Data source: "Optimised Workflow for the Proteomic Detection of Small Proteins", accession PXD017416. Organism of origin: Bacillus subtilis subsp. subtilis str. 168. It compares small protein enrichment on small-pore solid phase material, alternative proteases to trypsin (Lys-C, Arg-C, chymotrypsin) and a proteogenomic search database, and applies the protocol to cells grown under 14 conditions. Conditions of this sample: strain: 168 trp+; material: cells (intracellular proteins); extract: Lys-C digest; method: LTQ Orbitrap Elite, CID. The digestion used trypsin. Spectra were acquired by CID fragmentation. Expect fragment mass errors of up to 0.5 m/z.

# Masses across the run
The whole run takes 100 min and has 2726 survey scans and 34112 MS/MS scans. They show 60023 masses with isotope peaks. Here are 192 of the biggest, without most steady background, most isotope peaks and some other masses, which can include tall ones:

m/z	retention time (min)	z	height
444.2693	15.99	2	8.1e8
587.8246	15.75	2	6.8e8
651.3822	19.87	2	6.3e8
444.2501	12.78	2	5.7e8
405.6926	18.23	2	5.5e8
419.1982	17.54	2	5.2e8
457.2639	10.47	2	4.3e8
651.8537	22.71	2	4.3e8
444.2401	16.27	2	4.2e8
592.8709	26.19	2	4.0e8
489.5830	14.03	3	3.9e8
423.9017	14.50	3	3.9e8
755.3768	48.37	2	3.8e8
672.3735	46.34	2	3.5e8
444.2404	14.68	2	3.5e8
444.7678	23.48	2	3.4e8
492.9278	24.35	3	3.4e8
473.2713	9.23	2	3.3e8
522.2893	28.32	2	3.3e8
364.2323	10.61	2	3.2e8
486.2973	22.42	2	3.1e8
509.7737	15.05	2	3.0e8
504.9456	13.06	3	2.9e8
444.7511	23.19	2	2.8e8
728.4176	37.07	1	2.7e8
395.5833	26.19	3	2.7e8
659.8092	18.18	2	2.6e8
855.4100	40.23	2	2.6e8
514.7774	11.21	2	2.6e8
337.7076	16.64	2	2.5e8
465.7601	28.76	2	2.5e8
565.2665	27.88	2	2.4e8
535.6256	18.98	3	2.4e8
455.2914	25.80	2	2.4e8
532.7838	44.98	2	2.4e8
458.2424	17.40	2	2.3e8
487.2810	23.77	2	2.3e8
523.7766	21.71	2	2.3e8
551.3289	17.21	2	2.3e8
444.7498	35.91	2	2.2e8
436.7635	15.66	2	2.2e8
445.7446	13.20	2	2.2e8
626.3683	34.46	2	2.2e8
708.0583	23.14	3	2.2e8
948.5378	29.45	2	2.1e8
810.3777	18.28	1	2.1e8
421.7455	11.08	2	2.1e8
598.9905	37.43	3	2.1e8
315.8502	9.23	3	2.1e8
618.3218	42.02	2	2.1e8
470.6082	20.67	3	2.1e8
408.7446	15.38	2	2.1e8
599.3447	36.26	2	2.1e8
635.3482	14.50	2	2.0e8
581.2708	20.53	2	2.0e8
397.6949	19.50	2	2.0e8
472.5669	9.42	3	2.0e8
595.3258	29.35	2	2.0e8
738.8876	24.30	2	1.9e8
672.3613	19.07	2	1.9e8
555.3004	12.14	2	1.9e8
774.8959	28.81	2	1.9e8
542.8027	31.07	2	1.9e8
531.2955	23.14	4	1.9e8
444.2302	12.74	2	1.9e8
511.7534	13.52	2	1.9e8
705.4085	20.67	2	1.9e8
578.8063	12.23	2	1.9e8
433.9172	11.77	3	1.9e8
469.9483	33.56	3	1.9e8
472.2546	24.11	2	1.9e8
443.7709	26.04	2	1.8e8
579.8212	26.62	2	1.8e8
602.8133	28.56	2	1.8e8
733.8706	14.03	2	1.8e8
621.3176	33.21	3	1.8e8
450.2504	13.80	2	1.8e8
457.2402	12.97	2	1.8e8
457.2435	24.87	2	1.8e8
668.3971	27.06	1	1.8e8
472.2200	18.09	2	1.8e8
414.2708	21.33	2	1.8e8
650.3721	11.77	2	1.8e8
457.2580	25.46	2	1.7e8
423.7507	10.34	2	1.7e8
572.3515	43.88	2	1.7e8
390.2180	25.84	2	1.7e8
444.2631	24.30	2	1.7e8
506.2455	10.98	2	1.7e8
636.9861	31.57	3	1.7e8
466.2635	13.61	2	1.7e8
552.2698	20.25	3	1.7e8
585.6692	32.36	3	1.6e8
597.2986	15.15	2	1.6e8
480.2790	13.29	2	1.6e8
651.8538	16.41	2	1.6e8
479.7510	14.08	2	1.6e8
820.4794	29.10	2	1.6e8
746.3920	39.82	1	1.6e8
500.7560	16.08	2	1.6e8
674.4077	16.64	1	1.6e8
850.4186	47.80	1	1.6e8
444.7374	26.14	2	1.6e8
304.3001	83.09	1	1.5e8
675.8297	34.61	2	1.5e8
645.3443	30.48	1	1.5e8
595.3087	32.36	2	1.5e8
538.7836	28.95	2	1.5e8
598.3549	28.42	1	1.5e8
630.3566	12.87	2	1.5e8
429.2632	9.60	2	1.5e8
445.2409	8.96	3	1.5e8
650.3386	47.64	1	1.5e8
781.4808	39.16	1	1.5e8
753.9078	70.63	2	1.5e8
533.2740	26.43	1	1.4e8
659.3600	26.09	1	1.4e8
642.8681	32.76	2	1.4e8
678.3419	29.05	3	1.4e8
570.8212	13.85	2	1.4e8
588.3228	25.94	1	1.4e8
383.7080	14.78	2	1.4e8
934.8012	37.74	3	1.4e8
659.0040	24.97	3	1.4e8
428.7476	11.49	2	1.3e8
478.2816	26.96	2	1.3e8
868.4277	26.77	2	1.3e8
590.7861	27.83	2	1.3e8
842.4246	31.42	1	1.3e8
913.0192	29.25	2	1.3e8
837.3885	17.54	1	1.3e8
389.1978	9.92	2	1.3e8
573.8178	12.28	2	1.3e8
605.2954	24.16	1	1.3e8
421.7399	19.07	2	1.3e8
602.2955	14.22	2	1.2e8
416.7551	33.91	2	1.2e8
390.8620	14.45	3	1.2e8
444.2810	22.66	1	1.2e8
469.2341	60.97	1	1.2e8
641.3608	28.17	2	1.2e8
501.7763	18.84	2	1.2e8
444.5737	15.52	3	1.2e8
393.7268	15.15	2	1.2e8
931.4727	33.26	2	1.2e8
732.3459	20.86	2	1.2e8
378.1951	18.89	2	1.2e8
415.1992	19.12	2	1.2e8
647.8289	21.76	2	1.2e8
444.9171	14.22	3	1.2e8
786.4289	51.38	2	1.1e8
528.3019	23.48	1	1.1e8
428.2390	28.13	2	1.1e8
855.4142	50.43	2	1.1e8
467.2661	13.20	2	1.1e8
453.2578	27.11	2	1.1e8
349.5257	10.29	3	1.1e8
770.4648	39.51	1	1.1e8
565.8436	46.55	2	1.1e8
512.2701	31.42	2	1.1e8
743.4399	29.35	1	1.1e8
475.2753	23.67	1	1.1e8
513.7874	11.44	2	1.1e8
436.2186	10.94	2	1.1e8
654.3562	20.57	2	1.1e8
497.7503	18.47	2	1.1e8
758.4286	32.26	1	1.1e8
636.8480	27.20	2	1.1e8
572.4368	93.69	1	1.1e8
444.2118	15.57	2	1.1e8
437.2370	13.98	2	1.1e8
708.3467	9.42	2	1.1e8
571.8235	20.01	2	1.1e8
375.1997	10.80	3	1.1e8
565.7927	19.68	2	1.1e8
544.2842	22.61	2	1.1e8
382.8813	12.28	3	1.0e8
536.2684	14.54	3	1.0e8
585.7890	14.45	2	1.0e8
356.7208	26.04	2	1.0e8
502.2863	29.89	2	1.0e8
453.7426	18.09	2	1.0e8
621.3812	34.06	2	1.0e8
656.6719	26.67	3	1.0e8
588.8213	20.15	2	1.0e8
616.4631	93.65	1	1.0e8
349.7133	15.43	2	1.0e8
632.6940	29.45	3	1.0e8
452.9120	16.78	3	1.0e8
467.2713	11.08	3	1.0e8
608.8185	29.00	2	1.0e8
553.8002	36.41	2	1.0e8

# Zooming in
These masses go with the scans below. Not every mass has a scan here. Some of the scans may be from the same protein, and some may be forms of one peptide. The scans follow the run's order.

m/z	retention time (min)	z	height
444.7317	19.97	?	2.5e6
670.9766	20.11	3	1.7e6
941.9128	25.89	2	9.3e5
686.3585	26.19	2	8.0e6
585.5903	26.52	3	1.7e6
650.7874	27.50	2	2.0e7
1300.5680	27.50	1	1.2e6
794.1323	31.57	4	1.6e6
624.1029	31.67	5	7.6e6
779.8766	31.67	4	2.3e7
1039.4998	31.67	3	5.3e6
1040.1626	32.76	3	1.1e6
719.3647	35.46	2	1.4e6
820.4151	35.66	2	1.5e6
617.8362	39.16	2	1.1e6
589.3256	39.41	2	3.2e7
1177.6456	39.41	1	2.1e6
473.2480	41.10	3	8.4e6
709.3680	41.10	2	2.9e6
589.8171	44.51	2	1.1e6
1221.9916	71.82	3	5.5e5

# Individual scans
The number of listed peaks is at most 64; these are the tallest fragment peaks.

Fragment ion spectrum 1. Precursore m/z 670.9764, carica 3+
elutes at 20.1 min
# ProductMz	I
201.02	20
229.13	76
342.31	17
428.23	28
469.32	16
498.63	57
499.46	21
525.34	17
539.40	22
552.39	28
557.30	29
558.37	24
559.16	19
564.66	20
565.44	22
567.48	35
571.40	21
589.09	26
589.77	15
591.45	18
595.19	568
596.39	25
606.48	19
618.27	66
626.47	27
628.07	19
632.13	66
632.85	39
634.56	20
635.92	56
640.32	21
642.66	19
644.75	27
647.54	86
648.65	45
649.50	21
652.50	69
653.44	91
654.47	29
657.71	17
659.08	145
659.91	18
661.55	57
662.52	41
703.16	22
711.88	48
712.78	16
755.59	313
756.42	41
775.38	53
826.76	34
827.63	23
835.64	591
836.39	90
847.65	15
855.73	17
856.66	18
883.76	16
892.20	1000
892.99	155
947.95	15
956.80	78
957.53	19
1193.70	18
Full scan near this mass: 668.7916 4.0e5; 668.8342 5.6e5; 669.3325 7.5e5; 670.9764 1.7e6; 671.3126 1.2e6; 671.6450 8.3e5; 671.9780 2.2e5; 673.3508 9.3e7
Identified fragments:
  892.20 y14++
  835.64 y13++
  595.19 y14+++
  755.59 y12++
  647.54 y10++
  229.13 b2
  567.48 y9++
Peptide call: VEIC(+57.02)SEC(+57.02)HPFYTGRQK [99%]
Source protein: Large ribosomal subunit protein bL31 (rpmE, Q03223)

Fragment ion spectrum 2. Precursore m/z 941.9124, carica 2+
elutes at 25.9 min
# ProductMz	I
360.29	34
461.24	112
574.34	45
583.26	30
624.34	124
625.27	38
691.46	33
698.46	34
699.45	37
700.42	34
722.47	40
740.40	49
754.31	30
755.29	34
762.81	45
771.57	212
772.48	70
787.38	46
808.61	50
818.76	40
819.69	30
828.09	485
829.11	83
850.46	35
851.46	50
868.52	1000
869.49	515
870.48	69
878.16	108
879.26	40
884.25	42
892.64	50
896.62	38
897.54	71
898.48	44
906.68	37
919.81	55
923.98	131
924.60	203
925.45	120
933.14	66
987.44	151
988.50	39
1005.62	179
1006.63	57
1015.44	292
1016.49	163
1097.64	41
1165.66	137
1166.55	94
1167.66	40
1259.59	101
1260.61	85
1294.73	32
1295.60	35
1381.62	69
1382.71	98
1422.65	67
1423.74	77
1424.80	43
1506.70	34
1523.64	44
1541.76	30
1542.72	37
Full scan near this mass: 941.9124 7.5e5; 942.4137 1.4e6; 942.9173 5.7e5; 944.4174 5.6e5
Identified fragments:
  868.52 y7
  869.49 y7 iso1
  828.09 y13++
  1015.44 b8
  771.57 y6 or y12++
  1005.62 y8
  1016.49 b8 iso1
  987.44 a8 or y8-H2O
  1165.66 y9
  624.34 y5
  461.24 y4
  1259.59 b10
  1166.55 y9 iso1
  1260.61 b10 iso1
  1381.62 y11
  1422.65 b11
  933.14 prec-H2O++
  1006.63 y8 iso1
  851.46 y7-NH3
  625.27 y5 iso1
  360.29 y3
  691.46 y11++
  1294.73 y10
  754.31 y6-NH3
  1541.76 y12
Peptide call: VEIC(+57.02)SEC(+57.02)HPFYTGRQ [99%]
Source protein: Large ribosomal subunit protein bL31 (rpmE, Q03223)

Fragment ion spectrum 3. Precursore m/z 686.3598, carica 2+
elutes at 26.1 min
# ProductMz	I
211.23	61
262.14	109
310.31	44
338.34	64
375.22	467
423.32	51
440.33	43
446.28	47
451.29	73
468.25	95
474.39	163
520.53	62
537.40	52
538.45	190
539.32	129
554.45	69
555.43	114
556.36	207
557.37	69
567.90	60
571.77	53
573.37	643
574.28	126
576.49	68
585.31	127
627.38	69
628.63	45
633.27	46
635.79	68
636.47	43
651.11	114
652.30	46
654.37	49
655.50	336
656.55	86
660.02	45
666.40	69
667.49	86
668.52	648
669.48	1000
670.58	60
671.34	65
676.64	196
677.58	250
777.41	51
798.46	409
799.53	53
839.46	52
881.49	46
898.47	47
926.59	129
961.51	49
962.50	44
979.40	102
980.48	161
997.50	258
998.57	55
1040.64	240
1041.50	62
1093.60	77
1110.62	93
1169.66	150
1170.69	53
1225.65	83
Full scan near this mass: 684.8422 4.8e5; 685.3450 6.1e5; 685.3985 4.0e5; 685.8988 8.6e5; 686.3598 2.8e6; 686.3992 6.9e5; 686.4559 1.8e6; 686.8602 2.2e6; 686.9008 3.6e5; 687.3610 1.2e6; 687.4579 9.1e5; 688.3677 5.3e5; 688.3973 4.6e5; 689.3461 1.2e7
Identified fragments:
  375.22 y3
  798.46 y7
  997.50 b9
  677.58 prec-H2O++
  1040.64 y9
  556.36 b5-H2O
  474.39 y4
  980.48 b9-NH3
  1169.66 y10
  926.59 y8
  585.31 y10++
  574.28 b5
  262.14 y2
  1110.62 b10
  667.49 y6-NH3
  1225.65 b11
  1093.60 b10-NH3
  666.40 y6-H2O
  671.34 b6-NH3
  1041.50 y9 iso1
  998.57 b9 iso1
  1170.69 y10 iso1
  799.53 y7 iso1
  898.47 b8
  446.28 b4
  881.49 b8-NH3
Peptide call: TTENQNPLVLDK [99%]
Source protein: Uncharacterized protein YceH (yceH, O34833)

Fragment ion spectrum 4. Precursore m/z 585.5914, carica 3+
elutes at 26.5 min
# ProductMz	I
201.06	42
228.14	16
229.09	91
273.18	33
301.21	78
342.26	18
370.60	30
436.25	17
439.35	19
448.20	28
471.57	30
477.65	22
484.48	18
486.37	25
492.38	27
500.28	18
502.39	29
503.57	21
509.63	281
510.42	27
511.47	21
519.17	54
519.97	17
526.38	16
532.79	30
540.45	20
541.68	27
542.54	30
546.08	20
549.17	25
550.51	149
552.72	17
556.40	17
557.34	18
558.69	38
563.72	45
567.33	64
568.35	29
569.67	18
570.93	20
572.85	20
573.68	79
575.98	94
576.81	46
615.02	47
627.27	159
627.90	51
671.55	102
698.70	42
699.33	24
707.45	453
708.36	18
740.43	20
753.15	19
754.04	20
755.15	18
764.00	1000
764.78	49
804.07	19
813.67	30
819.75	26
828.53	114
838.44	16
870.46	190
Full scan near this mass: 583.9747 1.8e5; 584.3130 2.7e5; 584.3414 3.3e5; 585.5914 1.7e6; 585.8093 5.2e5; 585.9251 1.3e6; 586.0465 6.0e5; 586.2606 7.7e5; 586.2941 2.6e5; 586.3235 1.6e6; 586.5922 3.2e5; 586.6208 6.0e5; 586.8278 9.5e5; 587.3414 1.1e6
Compared with scan 1, the neutral mass is about 256.15 Da lighter. The peaks in common include scan 1's b2. Shifted by that mass, divided by the ion's charge: that scan's y12++ to 627.27 (y10++ here), y13++ to 707.45 (y11++ here), y14++ to 764.00 (y12++ here), y14+++ to 509.63 (y12+++ here).
Identified fragments:
  764.00 y12++
  707.45 y11++
  509.63 y12+++
  627.27 y10++
  828.53 y13++
  229.09 b2
  201.06 a2
  502.39 b4
Peptide call: VEIC(+57.02)SEC(+57.02)HPFYTGR [99%]
Source protein: Large ribosomal subunit protein bL31 (rpmE, Q03223)

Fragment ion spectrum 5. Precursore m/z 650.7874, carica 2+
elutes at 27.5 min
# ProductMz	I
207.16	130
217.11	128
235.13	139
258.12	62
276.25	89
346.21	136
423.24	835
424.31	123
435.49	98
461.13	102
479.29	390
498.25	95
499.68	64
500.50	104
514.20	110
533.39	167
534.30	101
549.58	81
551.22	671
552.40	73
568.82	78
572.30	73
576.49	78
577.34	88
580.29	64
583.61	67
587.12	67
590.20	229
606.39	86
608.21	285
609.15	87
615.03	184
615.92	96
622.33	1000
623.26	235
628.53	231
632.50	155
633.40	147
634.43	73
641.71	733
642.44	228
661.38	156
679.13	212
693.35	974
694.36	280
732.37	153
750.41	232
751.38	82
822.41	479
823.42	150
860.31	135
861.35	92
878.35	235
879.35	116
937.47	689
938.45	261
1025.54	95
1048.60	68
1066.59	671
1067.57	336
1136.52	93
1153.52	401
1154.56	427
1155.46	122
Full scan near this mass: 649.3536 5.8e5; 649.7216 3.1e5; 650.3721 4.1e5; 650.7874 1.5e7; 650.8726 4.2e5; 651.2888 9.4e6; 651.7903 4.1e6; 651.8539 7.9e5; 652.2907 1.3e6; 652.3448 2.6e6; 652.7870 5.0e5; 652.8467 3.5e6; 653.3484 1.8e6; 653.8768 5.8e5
Identified fragments:
  622.33 y5
  693.35 y6
  423.24 y3
  641.71 prec-H2O++
  937.47 y8
  551.22 y4
  1066.59 y9
  822.41 y7
  1154.56 b10
  1153.52 y10
  479.29 b4
  1067.57 y9 iso1
  608.21 b5
  694.36 y6 iso1
  938.45 y8 iso1
  878.35 b8
  623.26 y5 iso1
  750.41 b7
  590.20 b5-H2O
  679.13 b6
  732.37 b7-H2O
  823.42 y7 iso1
  235.13 b2
  346.21 b3-H2O
  860.31 b8-H2O
  207.16 a2
  217.11 b2-H2O
  424.31 y3 iso1
  1155.46 b10 iso1
  879.35 b8 iso1
  461.13 b4-H2O
  1025.54 b9
  1136.52 y10-NH3 or b10-H2O
  276.25 y2
  577.34 y10++
  609.15 b5 iso1
  751.38 b7 iso1
  552.40 y4 iso1
  1048.60 y9-H2O
  580.29 a5
  258.12 y2-H2O
Peptide call: FSEDEAAQFEK [99%]
Source protein: General stress protein 17M (yflT, P80241)

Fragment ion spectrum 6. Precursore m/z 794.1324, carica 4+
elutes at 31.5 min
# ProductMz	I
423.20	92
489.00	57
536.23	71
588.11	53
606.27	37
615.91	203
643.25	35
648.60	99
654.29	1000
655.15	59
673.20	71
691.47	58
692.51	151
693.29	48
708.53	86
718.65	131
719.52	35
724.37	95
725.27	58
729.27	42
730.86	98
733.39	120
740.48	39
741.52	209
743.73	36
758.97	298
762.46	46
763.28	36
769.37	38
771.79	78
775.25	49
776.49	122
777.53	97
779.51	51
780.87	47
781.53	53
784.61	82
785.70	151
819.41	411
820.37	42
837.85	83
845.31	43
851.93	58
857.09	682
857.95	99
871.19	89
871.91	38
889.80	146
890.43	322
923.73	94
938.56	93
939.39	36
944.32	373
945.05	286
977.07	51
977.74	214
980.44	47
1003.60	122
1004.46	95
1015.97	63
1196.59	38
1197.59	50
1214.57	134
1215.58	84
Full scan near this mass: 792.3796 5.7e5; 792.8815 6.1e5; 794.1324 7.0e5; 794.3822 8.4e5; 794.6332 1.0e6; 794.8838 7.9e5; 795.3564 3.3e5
Identified fragments: -
Peptide call: not identified

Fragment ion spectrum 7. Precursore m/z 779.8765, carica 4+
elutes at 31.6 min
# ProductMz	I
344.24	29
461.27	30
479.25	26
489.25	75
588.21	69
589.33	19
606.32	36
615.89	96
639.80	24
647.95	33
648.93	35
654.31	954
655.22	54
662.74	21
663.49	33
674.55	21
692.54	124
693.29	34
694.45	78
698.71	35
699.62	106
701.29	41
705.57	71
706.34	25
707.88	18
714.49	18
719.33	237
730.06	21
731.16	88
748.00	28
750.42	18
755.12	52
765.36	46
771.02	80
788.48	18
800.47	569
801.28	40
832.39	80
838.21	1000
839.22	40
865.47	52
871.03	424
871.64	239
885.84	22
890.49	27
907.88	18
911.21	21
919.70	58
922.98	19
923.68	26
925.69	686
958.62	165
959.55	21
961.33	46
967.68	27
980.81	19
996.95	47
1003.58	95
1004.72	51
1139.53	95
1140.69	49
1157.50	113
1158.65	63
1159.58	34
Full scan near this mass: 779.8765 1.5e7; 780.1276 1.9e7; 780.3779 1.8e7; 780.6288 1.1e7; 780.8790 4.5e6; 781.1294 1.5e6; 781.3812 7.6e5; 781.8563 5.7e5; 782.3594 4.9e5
Identified fragments:
  838.21 y23+++
  654.31 y18+++
  800.47 y22+++
  871.03 y24+++
  719.33 b6
  958.62 y26+++
  692.54 y19+++
  1157.50 b10
  615.89 y17+++
  1003.58 y10
  1139.53 b10-H2O
  731.16 y20+++
  588.21 b5-H2O
  1158.65 b10 iso1
  1004.72 y10 iso1
  1140.69 b10-H2O iso1
  701.29 b6-H2O
  606.32 b5
  344.24 b3
  730.06 y14++
  674.55 y7
  589.33 b5-H2O iso1
  788.48 y8
Peptide call: EDVYVLAHDDDRTERLADNTNANTIGAK [99%]
Source protein: General stress protein 17M (yflT, P80241)

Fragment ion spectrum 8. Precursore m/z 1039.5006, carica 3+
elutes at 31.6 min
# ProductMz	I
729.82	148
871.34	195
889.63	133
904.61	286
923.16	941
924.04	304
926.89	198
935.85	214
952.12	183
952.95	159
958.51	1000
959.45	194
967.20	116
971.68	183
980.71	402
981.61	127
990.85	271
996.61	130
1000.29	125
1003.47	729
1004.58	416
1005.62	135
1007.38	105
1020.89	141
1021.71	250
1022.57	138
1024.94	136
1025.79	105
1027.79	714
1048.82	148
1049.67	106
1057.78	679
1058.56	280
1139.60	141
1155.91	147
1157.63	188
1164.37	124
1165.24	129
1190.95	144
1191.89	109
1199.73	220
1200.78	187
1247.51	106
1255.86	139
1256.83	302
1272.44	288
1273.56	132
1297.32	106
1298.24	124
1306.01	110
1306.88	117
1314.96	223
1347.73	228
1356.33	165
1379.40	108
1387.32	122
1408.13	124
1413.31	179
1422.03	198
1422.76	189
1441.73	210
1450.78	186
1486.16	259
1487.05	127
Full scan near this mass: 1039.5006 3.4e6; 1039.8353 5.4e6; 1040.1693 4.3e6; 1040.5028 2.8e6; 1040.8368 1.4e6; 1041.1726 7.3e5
Same neutral mass as scan 7, in a different charge state and at about the same time. Recurring here: scan 7's b10, y10, y14++ and y26+++.
Identified fragments:
  958.51 y26+++
  923.16 y17++
  1003.47 y10
  1057.78 b18++
  1004.58 y10 iso1
  980.71 y18++
  1272.44 b11
  1199.73 y22++
  1157.63 b10
  729.82 y14++
  889.63 y9
  1273.56 b11 iso1
  1165.24 b20++
  1000.29 b17++
  1164.37 y21++
  1387.32 y25++
Peptide call: EDVYVLAHDDDRTERLADNTNANTIGAK [99%]
Source protein: General stress protein 17M (yflT, P80241)

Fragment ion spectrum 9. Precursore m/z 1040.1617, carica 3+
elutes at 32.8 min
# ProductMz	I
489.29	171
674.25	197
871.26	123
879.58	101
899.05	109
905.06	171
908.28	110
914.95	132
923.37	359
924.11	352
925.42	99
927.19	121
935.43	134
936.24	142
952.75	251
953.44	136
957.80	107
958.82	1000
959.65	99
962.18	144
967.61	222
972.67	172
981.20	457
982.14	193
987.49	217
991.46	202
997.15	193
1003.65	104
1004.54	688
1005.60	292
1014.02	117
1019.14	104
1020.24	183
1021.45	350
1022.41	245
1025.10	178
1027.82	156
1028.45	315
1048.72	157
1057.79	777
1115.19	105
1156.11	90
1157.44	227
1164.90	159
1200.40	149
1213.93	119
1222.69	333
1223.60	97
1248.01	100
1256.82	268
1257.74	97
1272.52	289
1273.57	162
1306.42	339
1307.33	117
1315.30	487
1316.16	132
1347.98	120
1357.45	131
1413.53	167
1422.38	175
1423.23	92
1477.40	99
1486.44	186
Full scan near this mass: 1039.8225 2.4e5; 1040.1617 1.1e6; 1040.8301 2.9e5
Identified fragments:
  958.82 y26+++
  1057.79 b18++
  1004.54 y10
  1315.30 b23++
  981.20 y18++
  923.37 y17++
  1306.42 y24++
  1222.69 b21++
  1005.60 y10 iso1
  1272.52 b11
  1256.82 y23++
  1157.44 b10
  987.49 y10-NH3
  674.25 y7
  1422.38 b25++
  489.29 y5
  1273.57 b11 iso1
  1200.40 y22++
  908.28 b15++
  899.05 b15-H2O++
  1115.19 b19++
Peptide call: EDVYVLAHDDDRTERLADN(+0.98)TNANTIGAK via the M+1 peak [50%]; else EDVYVLAHDDDRTERLADNTN(+0.98)ANTIGAK via the M+1 peak [25%]
Source protein: General stress protein 17M (yflT, P80241), if the peptide is right

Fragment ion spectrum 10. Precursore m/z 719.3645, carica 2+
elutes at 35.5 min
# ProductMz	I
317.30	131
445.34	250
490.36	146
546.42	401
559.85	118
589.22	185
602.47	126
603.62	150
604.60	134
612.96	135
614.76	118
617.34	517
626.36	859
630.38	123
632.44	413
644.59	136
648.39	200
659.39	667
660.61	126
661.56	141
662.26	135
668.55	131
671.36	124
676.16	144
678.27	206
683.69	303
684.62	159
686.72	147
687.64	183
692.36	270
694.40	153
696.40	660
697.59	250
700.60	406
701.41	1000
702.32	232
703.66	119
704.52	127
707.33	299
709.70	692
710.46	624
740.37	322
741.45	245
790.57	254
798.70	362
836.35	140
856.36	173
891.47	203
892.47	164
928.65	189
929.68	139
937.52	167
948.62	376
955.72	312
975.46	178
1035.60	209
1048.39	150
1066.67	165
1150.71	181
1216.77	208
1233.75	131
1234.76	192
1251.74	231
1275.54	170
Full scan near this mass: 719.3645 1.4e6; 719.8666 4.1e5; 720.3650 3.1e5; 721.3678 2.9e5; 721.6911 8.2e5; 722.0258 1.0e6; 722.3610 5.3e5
Identified fragments:
  626.36 y12++
  659.39 y6
  546.42 y5
  948.62 y9
  790.57 y7
  445.34 y4
  1251.74 y12
  1035.60 y10
  1216.77 b12-H2O
  891.47 y8
  648.39 b7
  1234.76 b12
  1150.71 y11
  975.46 b10-H2O
  490.36 b5
  676.16 y13++
  1233.75 y12-H2O
  317.30 y3
  630.38 b7-H2O
Peptide call: SVTDSGTMLTQLGK [99%]
Source protein: Uncharacterized protein YceH (yceH, O34833)

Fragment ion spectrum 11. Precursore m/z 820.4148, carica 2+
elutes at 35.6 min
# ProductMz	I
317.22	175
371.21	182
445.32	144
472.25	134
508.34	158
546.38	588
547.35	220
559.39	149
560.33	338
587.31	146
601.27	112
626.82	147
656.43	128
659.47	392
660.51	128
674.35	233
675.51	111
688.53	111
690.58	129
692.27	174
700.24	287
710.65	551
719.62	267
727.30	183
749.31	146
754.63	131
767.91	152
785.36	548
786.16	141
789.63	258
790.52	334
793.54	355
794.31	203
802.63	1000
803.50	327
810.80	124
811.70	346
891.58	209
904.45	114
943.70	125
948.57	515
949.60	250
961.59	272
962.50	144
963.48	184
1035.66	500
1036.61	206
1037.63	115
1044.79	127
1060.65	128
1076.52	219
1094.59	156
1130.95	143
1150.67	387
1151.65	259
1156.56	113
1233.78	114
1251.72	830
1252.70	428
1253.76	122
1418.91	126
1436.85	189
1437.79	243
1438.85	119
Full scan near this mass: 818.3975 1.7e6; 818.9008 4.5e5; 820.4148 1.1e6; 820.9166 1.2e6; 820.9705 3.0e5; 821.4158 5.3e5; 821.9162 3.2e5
Compared with scan 10, the neutral mass is about 202.10 Da heavier. Shared peaks include scan 10's y5, y6, y7, y8, y9, y10, y11 and y12. Moved by the same mass: scan 10's b5 to 692.27 (b7 here), b12 to 1436.85 (b14 here).
Identified fragments:
  1251.72 y12
  546.38 y5
  948.57 y9
  1035.66 y10
  1252.70 y12 iso1
  659.47 y6
  1150.67 y11
  811.70 prec-H2O++
  790.52 y7
  719.62 y14++
  1151.65 y11 iso1
  949.60 y9 iso1
  1437.79 y14
  674.35 b7-H2O
  547.35 y5 iso1
  1076.52 b11-H2O
  891.58 y8
  1036.61 y10 iso1
  1436.85 b14
  963.48 b10-H2O
  371.21 b4-H2O
  317.22 y3
  692.27 b7
  1094.59 b11
  749.31 b8
  587.31 b6-H2O
  445.32 y4
  472.25 b5-H2O
  660.51 y6 iso1
  1438.85 y14 iso1
  675.51 b7-H2O iso1
Peptide call: TTSVTDSGTMLTQLGK [99%]
Source protein: Uncharacterized protein YceH (yceH, O34833)

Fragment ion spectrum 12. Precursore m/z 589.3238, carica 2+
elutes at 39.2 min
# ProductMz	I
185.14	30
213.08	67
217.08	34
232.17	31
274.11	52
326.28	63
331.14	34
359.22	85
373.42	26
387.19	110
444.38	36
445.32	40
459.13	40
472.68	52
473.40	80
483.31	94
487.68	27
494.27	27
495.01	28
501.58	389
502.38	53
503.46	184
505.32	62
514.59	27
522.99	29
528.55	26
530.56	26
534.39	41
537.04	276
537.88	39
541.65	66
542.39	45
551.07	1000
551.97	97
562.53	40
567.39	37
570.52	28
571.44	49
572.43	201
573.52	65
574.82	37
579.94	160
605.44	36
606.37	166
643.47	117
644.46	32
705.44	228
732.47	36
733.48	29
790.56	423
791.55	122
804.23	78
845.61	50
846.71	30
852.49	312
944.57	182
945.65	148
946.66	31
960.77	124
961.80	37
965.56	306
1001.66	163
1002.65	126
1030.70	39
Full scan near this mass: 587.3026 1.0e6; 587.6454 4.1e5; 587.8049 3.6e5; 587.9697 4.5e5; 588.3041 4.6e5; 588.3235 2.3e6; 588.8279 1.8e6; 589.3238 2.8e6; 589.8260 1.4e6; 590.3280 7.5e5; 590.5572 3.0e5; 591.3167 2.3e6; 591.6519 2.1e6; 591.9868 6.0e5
Identified fragments:
  852.49 y7
  965.56 y8
  705.44 y6
  572.43 b5
  606.37 y5
  483.31 y8++
  473.40 b4
  573.52 b5 iso1
  326.28 b3
  505.32 y4
  445.32 a4
Peptide call: VLLFVTDNEK [98%]
Source protein: General stress protein 17M (yflT, P80241)

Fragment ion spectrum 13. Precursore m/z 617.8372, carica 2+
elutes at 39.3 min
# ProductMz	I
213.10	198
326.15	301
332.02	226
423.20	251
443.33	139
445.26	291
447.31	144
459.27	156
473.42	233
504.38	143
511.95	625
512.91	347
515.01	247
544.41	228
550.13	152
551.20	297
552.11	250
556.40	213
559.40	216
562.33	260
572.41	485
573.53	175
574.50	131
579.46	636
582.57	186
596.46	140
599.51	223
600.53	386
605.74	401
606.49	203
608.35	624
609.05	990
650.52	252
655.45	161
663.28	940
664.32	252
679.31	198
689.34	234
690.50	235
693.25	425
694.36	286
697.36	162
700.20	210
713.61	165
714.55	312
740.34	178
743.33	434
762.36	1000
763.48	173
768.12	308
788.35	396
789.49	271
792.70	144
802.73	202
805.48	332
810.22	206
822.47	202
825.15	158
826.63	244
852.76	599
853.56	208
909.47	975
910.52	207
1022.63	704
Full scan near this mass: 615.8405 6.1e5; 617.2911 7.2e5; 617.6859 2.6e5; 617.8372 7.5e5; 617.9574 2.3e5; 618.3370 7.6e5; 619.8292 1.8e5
Against scan 12, the neutral mass is about 57.03 Da heavier. The peaks in common include that scan's b3, b4 and b5. Moved by the same mass: scan 12's y4 to 562.33, y5 to 663.28, y6 to 762.36, y7 to 909.47, y8 to 1022.63.
Identified fragments:
  762.36 y6
  609.05 prec-H2O++
  909.47 y7
  663.28 y5
  1022.63 y8
  511.95 y8++
  572.41 b5
  788.35 b7
  326.15 b3
  445.26 a4
  562.33 y4
  664.32 y5 iso1
  473.42 b4
  910.52 y7 iso1
  213.10 b2
  573.53 b5 iso1
  763.48 y6 iso1
  655.45 b6-H2O
  447.31 y3
Peptide call: VLLFVTDNE(+57.02)K [65%]; else VLLFVTDNEK(+57.02) [5%]
Source protein: General stress protein 17M (yflT, P80241), if the peptide is right

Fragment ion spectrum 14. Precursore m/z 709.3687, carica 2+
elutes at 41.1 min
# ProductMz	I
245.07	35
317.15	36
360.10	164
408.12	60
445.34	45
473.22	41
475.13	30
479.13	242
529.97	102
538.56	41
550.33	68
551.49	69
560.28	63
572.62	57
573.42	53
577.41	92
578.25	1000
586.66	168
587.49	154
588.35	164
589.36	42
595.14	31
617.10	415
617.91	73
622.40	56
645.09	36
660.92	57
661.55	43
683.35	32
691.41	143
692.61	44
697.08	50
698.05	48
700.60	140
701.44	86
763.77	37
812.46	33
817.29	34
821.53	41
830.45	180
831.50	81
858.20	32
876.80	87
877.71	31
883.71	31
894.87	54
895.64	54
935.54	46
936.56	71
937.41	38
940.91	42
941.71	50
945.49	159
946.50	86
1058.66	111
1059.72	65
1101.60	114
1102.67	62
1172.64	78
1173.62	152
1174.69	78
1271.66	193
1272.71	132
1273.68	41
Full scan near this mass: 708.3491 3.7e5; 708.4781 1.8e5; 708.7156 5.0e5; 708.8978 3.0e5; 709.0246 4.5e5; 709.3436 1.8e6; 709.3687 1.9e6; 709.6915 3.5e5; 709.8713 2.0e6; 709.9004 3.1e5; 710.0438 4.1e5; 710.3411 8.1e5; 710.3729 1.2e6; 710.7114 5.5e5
Identified fragments:
  1271.66 b11
  830.45 b7 or y7
  360.10 b3
  588.35 y5 or b5
  945.49 y8
  1173.62 y10
  700.60 prec-H2O++
  1272.71 b11 iso1
  1101.60 b9
  1058.66 y9
  529.97 y9++
  701.44 y6
  946.50 y8 iso1
  1172.64 b10
  1174.69 y10 iso1
  1059.72 y9 iso1
  560.28 a5
  1102.67 b9 iso1
  660.92 y11++
  445.34 a4
  473.22 b4
  317.15 y3
  245.07 b2
  683.35 y6-H2O
Peptide call: PFDIDEIRDAVK [99%]
Source protein: Sporulation initiation phosphotransferase F (spo0F, P06628)

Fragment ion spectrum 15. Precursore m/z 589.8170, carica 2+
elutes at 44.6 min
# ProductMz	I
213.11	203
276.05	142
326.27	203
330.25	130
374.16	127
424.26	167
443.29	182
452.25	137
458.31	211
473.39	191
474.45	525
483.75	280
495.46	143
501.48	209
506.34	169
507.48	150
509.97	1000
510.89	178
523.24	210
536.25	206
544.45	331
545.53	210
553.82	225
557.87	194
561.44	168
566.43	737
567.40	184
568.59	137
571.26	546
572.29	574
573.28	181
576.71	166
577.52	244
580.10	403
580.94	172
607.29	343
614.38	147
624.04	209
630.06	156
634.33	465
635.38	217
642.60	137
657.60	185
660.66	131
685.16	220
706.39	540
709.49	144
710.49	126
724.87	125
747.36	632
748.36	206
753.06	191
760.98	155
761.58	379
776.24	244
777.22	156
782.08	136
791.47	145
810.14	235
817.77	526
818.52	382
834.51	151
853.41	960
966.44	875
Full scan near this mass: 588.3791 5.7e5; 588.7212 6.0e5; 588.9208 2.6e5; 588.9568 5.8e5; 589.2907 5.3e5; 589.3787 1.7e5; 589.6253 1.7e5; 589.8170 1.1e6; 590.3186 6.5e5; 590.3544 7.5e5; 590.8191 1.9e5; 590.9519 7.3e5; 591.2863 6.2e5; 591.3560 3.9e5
Compared with scan 12, the neutral mass is about 0.99 Da heavier. Recurring here: that scan's b3, b4, b5 and y8++.
Identified fragments:
  853.41 y7
  966.44 y8
  572.29 b5
  706.39 y6
  607.29 y5
  483.75 y8++
  213.11 b2
  326.27 b3
  473.39 b4
  573.28 b5 iso1
  506.34 y4
  276.05 y2
  374.16 y3-NH3
Peptide call: VLLFVTDN(+0.98)EK [95%]
Source protein: General stress protein 17M (yflT, P80241)

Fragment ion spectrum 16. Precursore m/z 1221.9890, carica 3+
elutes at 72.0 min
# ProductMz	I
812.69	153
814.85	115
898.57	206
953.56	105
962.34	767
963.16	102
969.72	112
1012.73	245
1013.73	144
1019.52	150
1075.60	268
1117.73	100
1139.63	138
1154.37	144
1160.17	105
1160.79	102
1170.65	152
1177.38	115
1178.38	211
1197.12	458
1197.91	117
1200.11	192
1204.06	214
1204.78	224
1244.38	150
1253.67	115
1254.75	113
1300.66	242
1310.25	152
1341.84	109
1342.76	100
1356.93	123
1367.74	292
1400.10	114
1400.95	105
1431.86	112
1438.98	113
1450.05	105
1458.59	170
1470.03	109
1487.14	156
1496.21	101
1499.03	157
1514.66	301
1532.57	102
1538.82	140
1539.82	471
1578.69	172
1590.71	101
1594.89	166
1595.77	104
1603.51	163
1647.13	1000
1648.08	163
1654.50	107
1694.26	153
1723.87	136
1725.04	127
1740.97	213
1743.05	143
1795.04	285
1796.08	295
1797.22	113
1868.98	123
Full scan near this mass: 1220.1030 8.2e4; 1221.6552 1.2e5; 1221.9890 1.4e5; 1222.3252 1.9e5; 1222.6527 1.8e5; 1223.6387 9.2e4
Identified fragments:
  1647.13 y31++
  962.34 b17++
  1539.82 y15-H2O
  1310.25 b24++
  1723.87 b32++ or y17-H2O
  1496.21 b27++
  1590.71 y30++
Peptide call: LEKNDSIYAELLHVLLAALENIGVRESVEGAVQA [60%]
Source protein: Probable nitrate reductase molybdenum cofactor assembly chaperone NarJ (narJ, P42178), if the peptide is right

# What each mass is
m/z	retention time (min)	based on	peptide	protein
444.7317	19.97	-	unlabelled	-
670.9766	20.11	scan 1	VEIC(+57.02)SEC(+57.02)HPFYTGRQK	rpmE
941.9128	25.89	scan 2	VEIC(+57.02)SEC(+57.02)HPFYTGRQ	rpmE
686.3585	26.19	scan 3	TTENQNPLVLDK	yceH
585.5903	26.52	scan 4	VEIC(+57.02)SEC(+57.02)HPFYTGR	rpmE
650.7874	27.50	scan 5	FSEDEAAQFEK	yflT
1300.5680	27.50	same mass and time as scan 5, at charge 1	FSEDEAAQFEK	yflT
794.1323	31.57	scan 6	unlabelled	-
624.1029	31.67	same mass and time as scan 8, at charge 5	EDVYVLAHDDDRTERLADNTNANTIGAK	yflT
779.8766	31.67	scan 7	EDVYVLAHDDDRTERLADNTNANTIGAK	yflT
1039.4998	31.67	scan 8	EDVYVLAHDDDRTERLADNTNANTIGAK	yflT
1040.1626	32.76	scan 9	EDVYVLAHDDDRTERLADN(+0.98)TNANTIGAK via the M+1 peak (uncertain)	yflT, if the peptide is right
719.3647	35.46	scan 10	SVTDSGTMLTQLGK	yceH
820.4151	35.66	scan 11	TTSVTDSGTMLTQLGK	yceH
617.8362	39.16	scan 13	VLLFVTDNE(+57.02)K (uncertain)	yflT, if the peptide is right
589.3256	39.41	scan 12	VLLFVTDNEK	yflT
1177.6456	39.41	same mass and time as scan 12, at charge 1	VLLFVTDNEK	yflT
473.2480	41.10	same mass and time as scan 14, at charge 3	PFDIDEIRDAVK	spo0F
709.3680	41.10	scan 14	PFDIDEIRDAVK	spo0F
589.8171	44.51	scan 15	VLLFVTDN(+0.98)EK	yflT
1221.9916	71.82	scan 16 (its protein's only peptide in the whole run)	LEKNDSIYAELLHVLLAALENIGVRESVEGAVQA (uncertain)	narJ, if the peptide is right (rests on one peptide)

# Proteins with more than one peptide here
- Scans 1, 2 and 4: 3 peptides of Large ribosomal subunit protein bL31 (rpmE, Q03223). These scans cover residues 33-48 of its 66 residues.
- Scans 3, 10 and 11: 3 peptides of Uncharacterized protein YceH (yceH, O34833). These scans cover residues 2-13 and 74-89 of its 363 residues.
- Scans 5, 7, 8, 12 and 15: 3 peptides of General stress protein 17M (yflT, P80241). These scans cover residues 29-56, 84-94 and 101-110 of its 115 residues. Scans 9 and 13 may belong here too.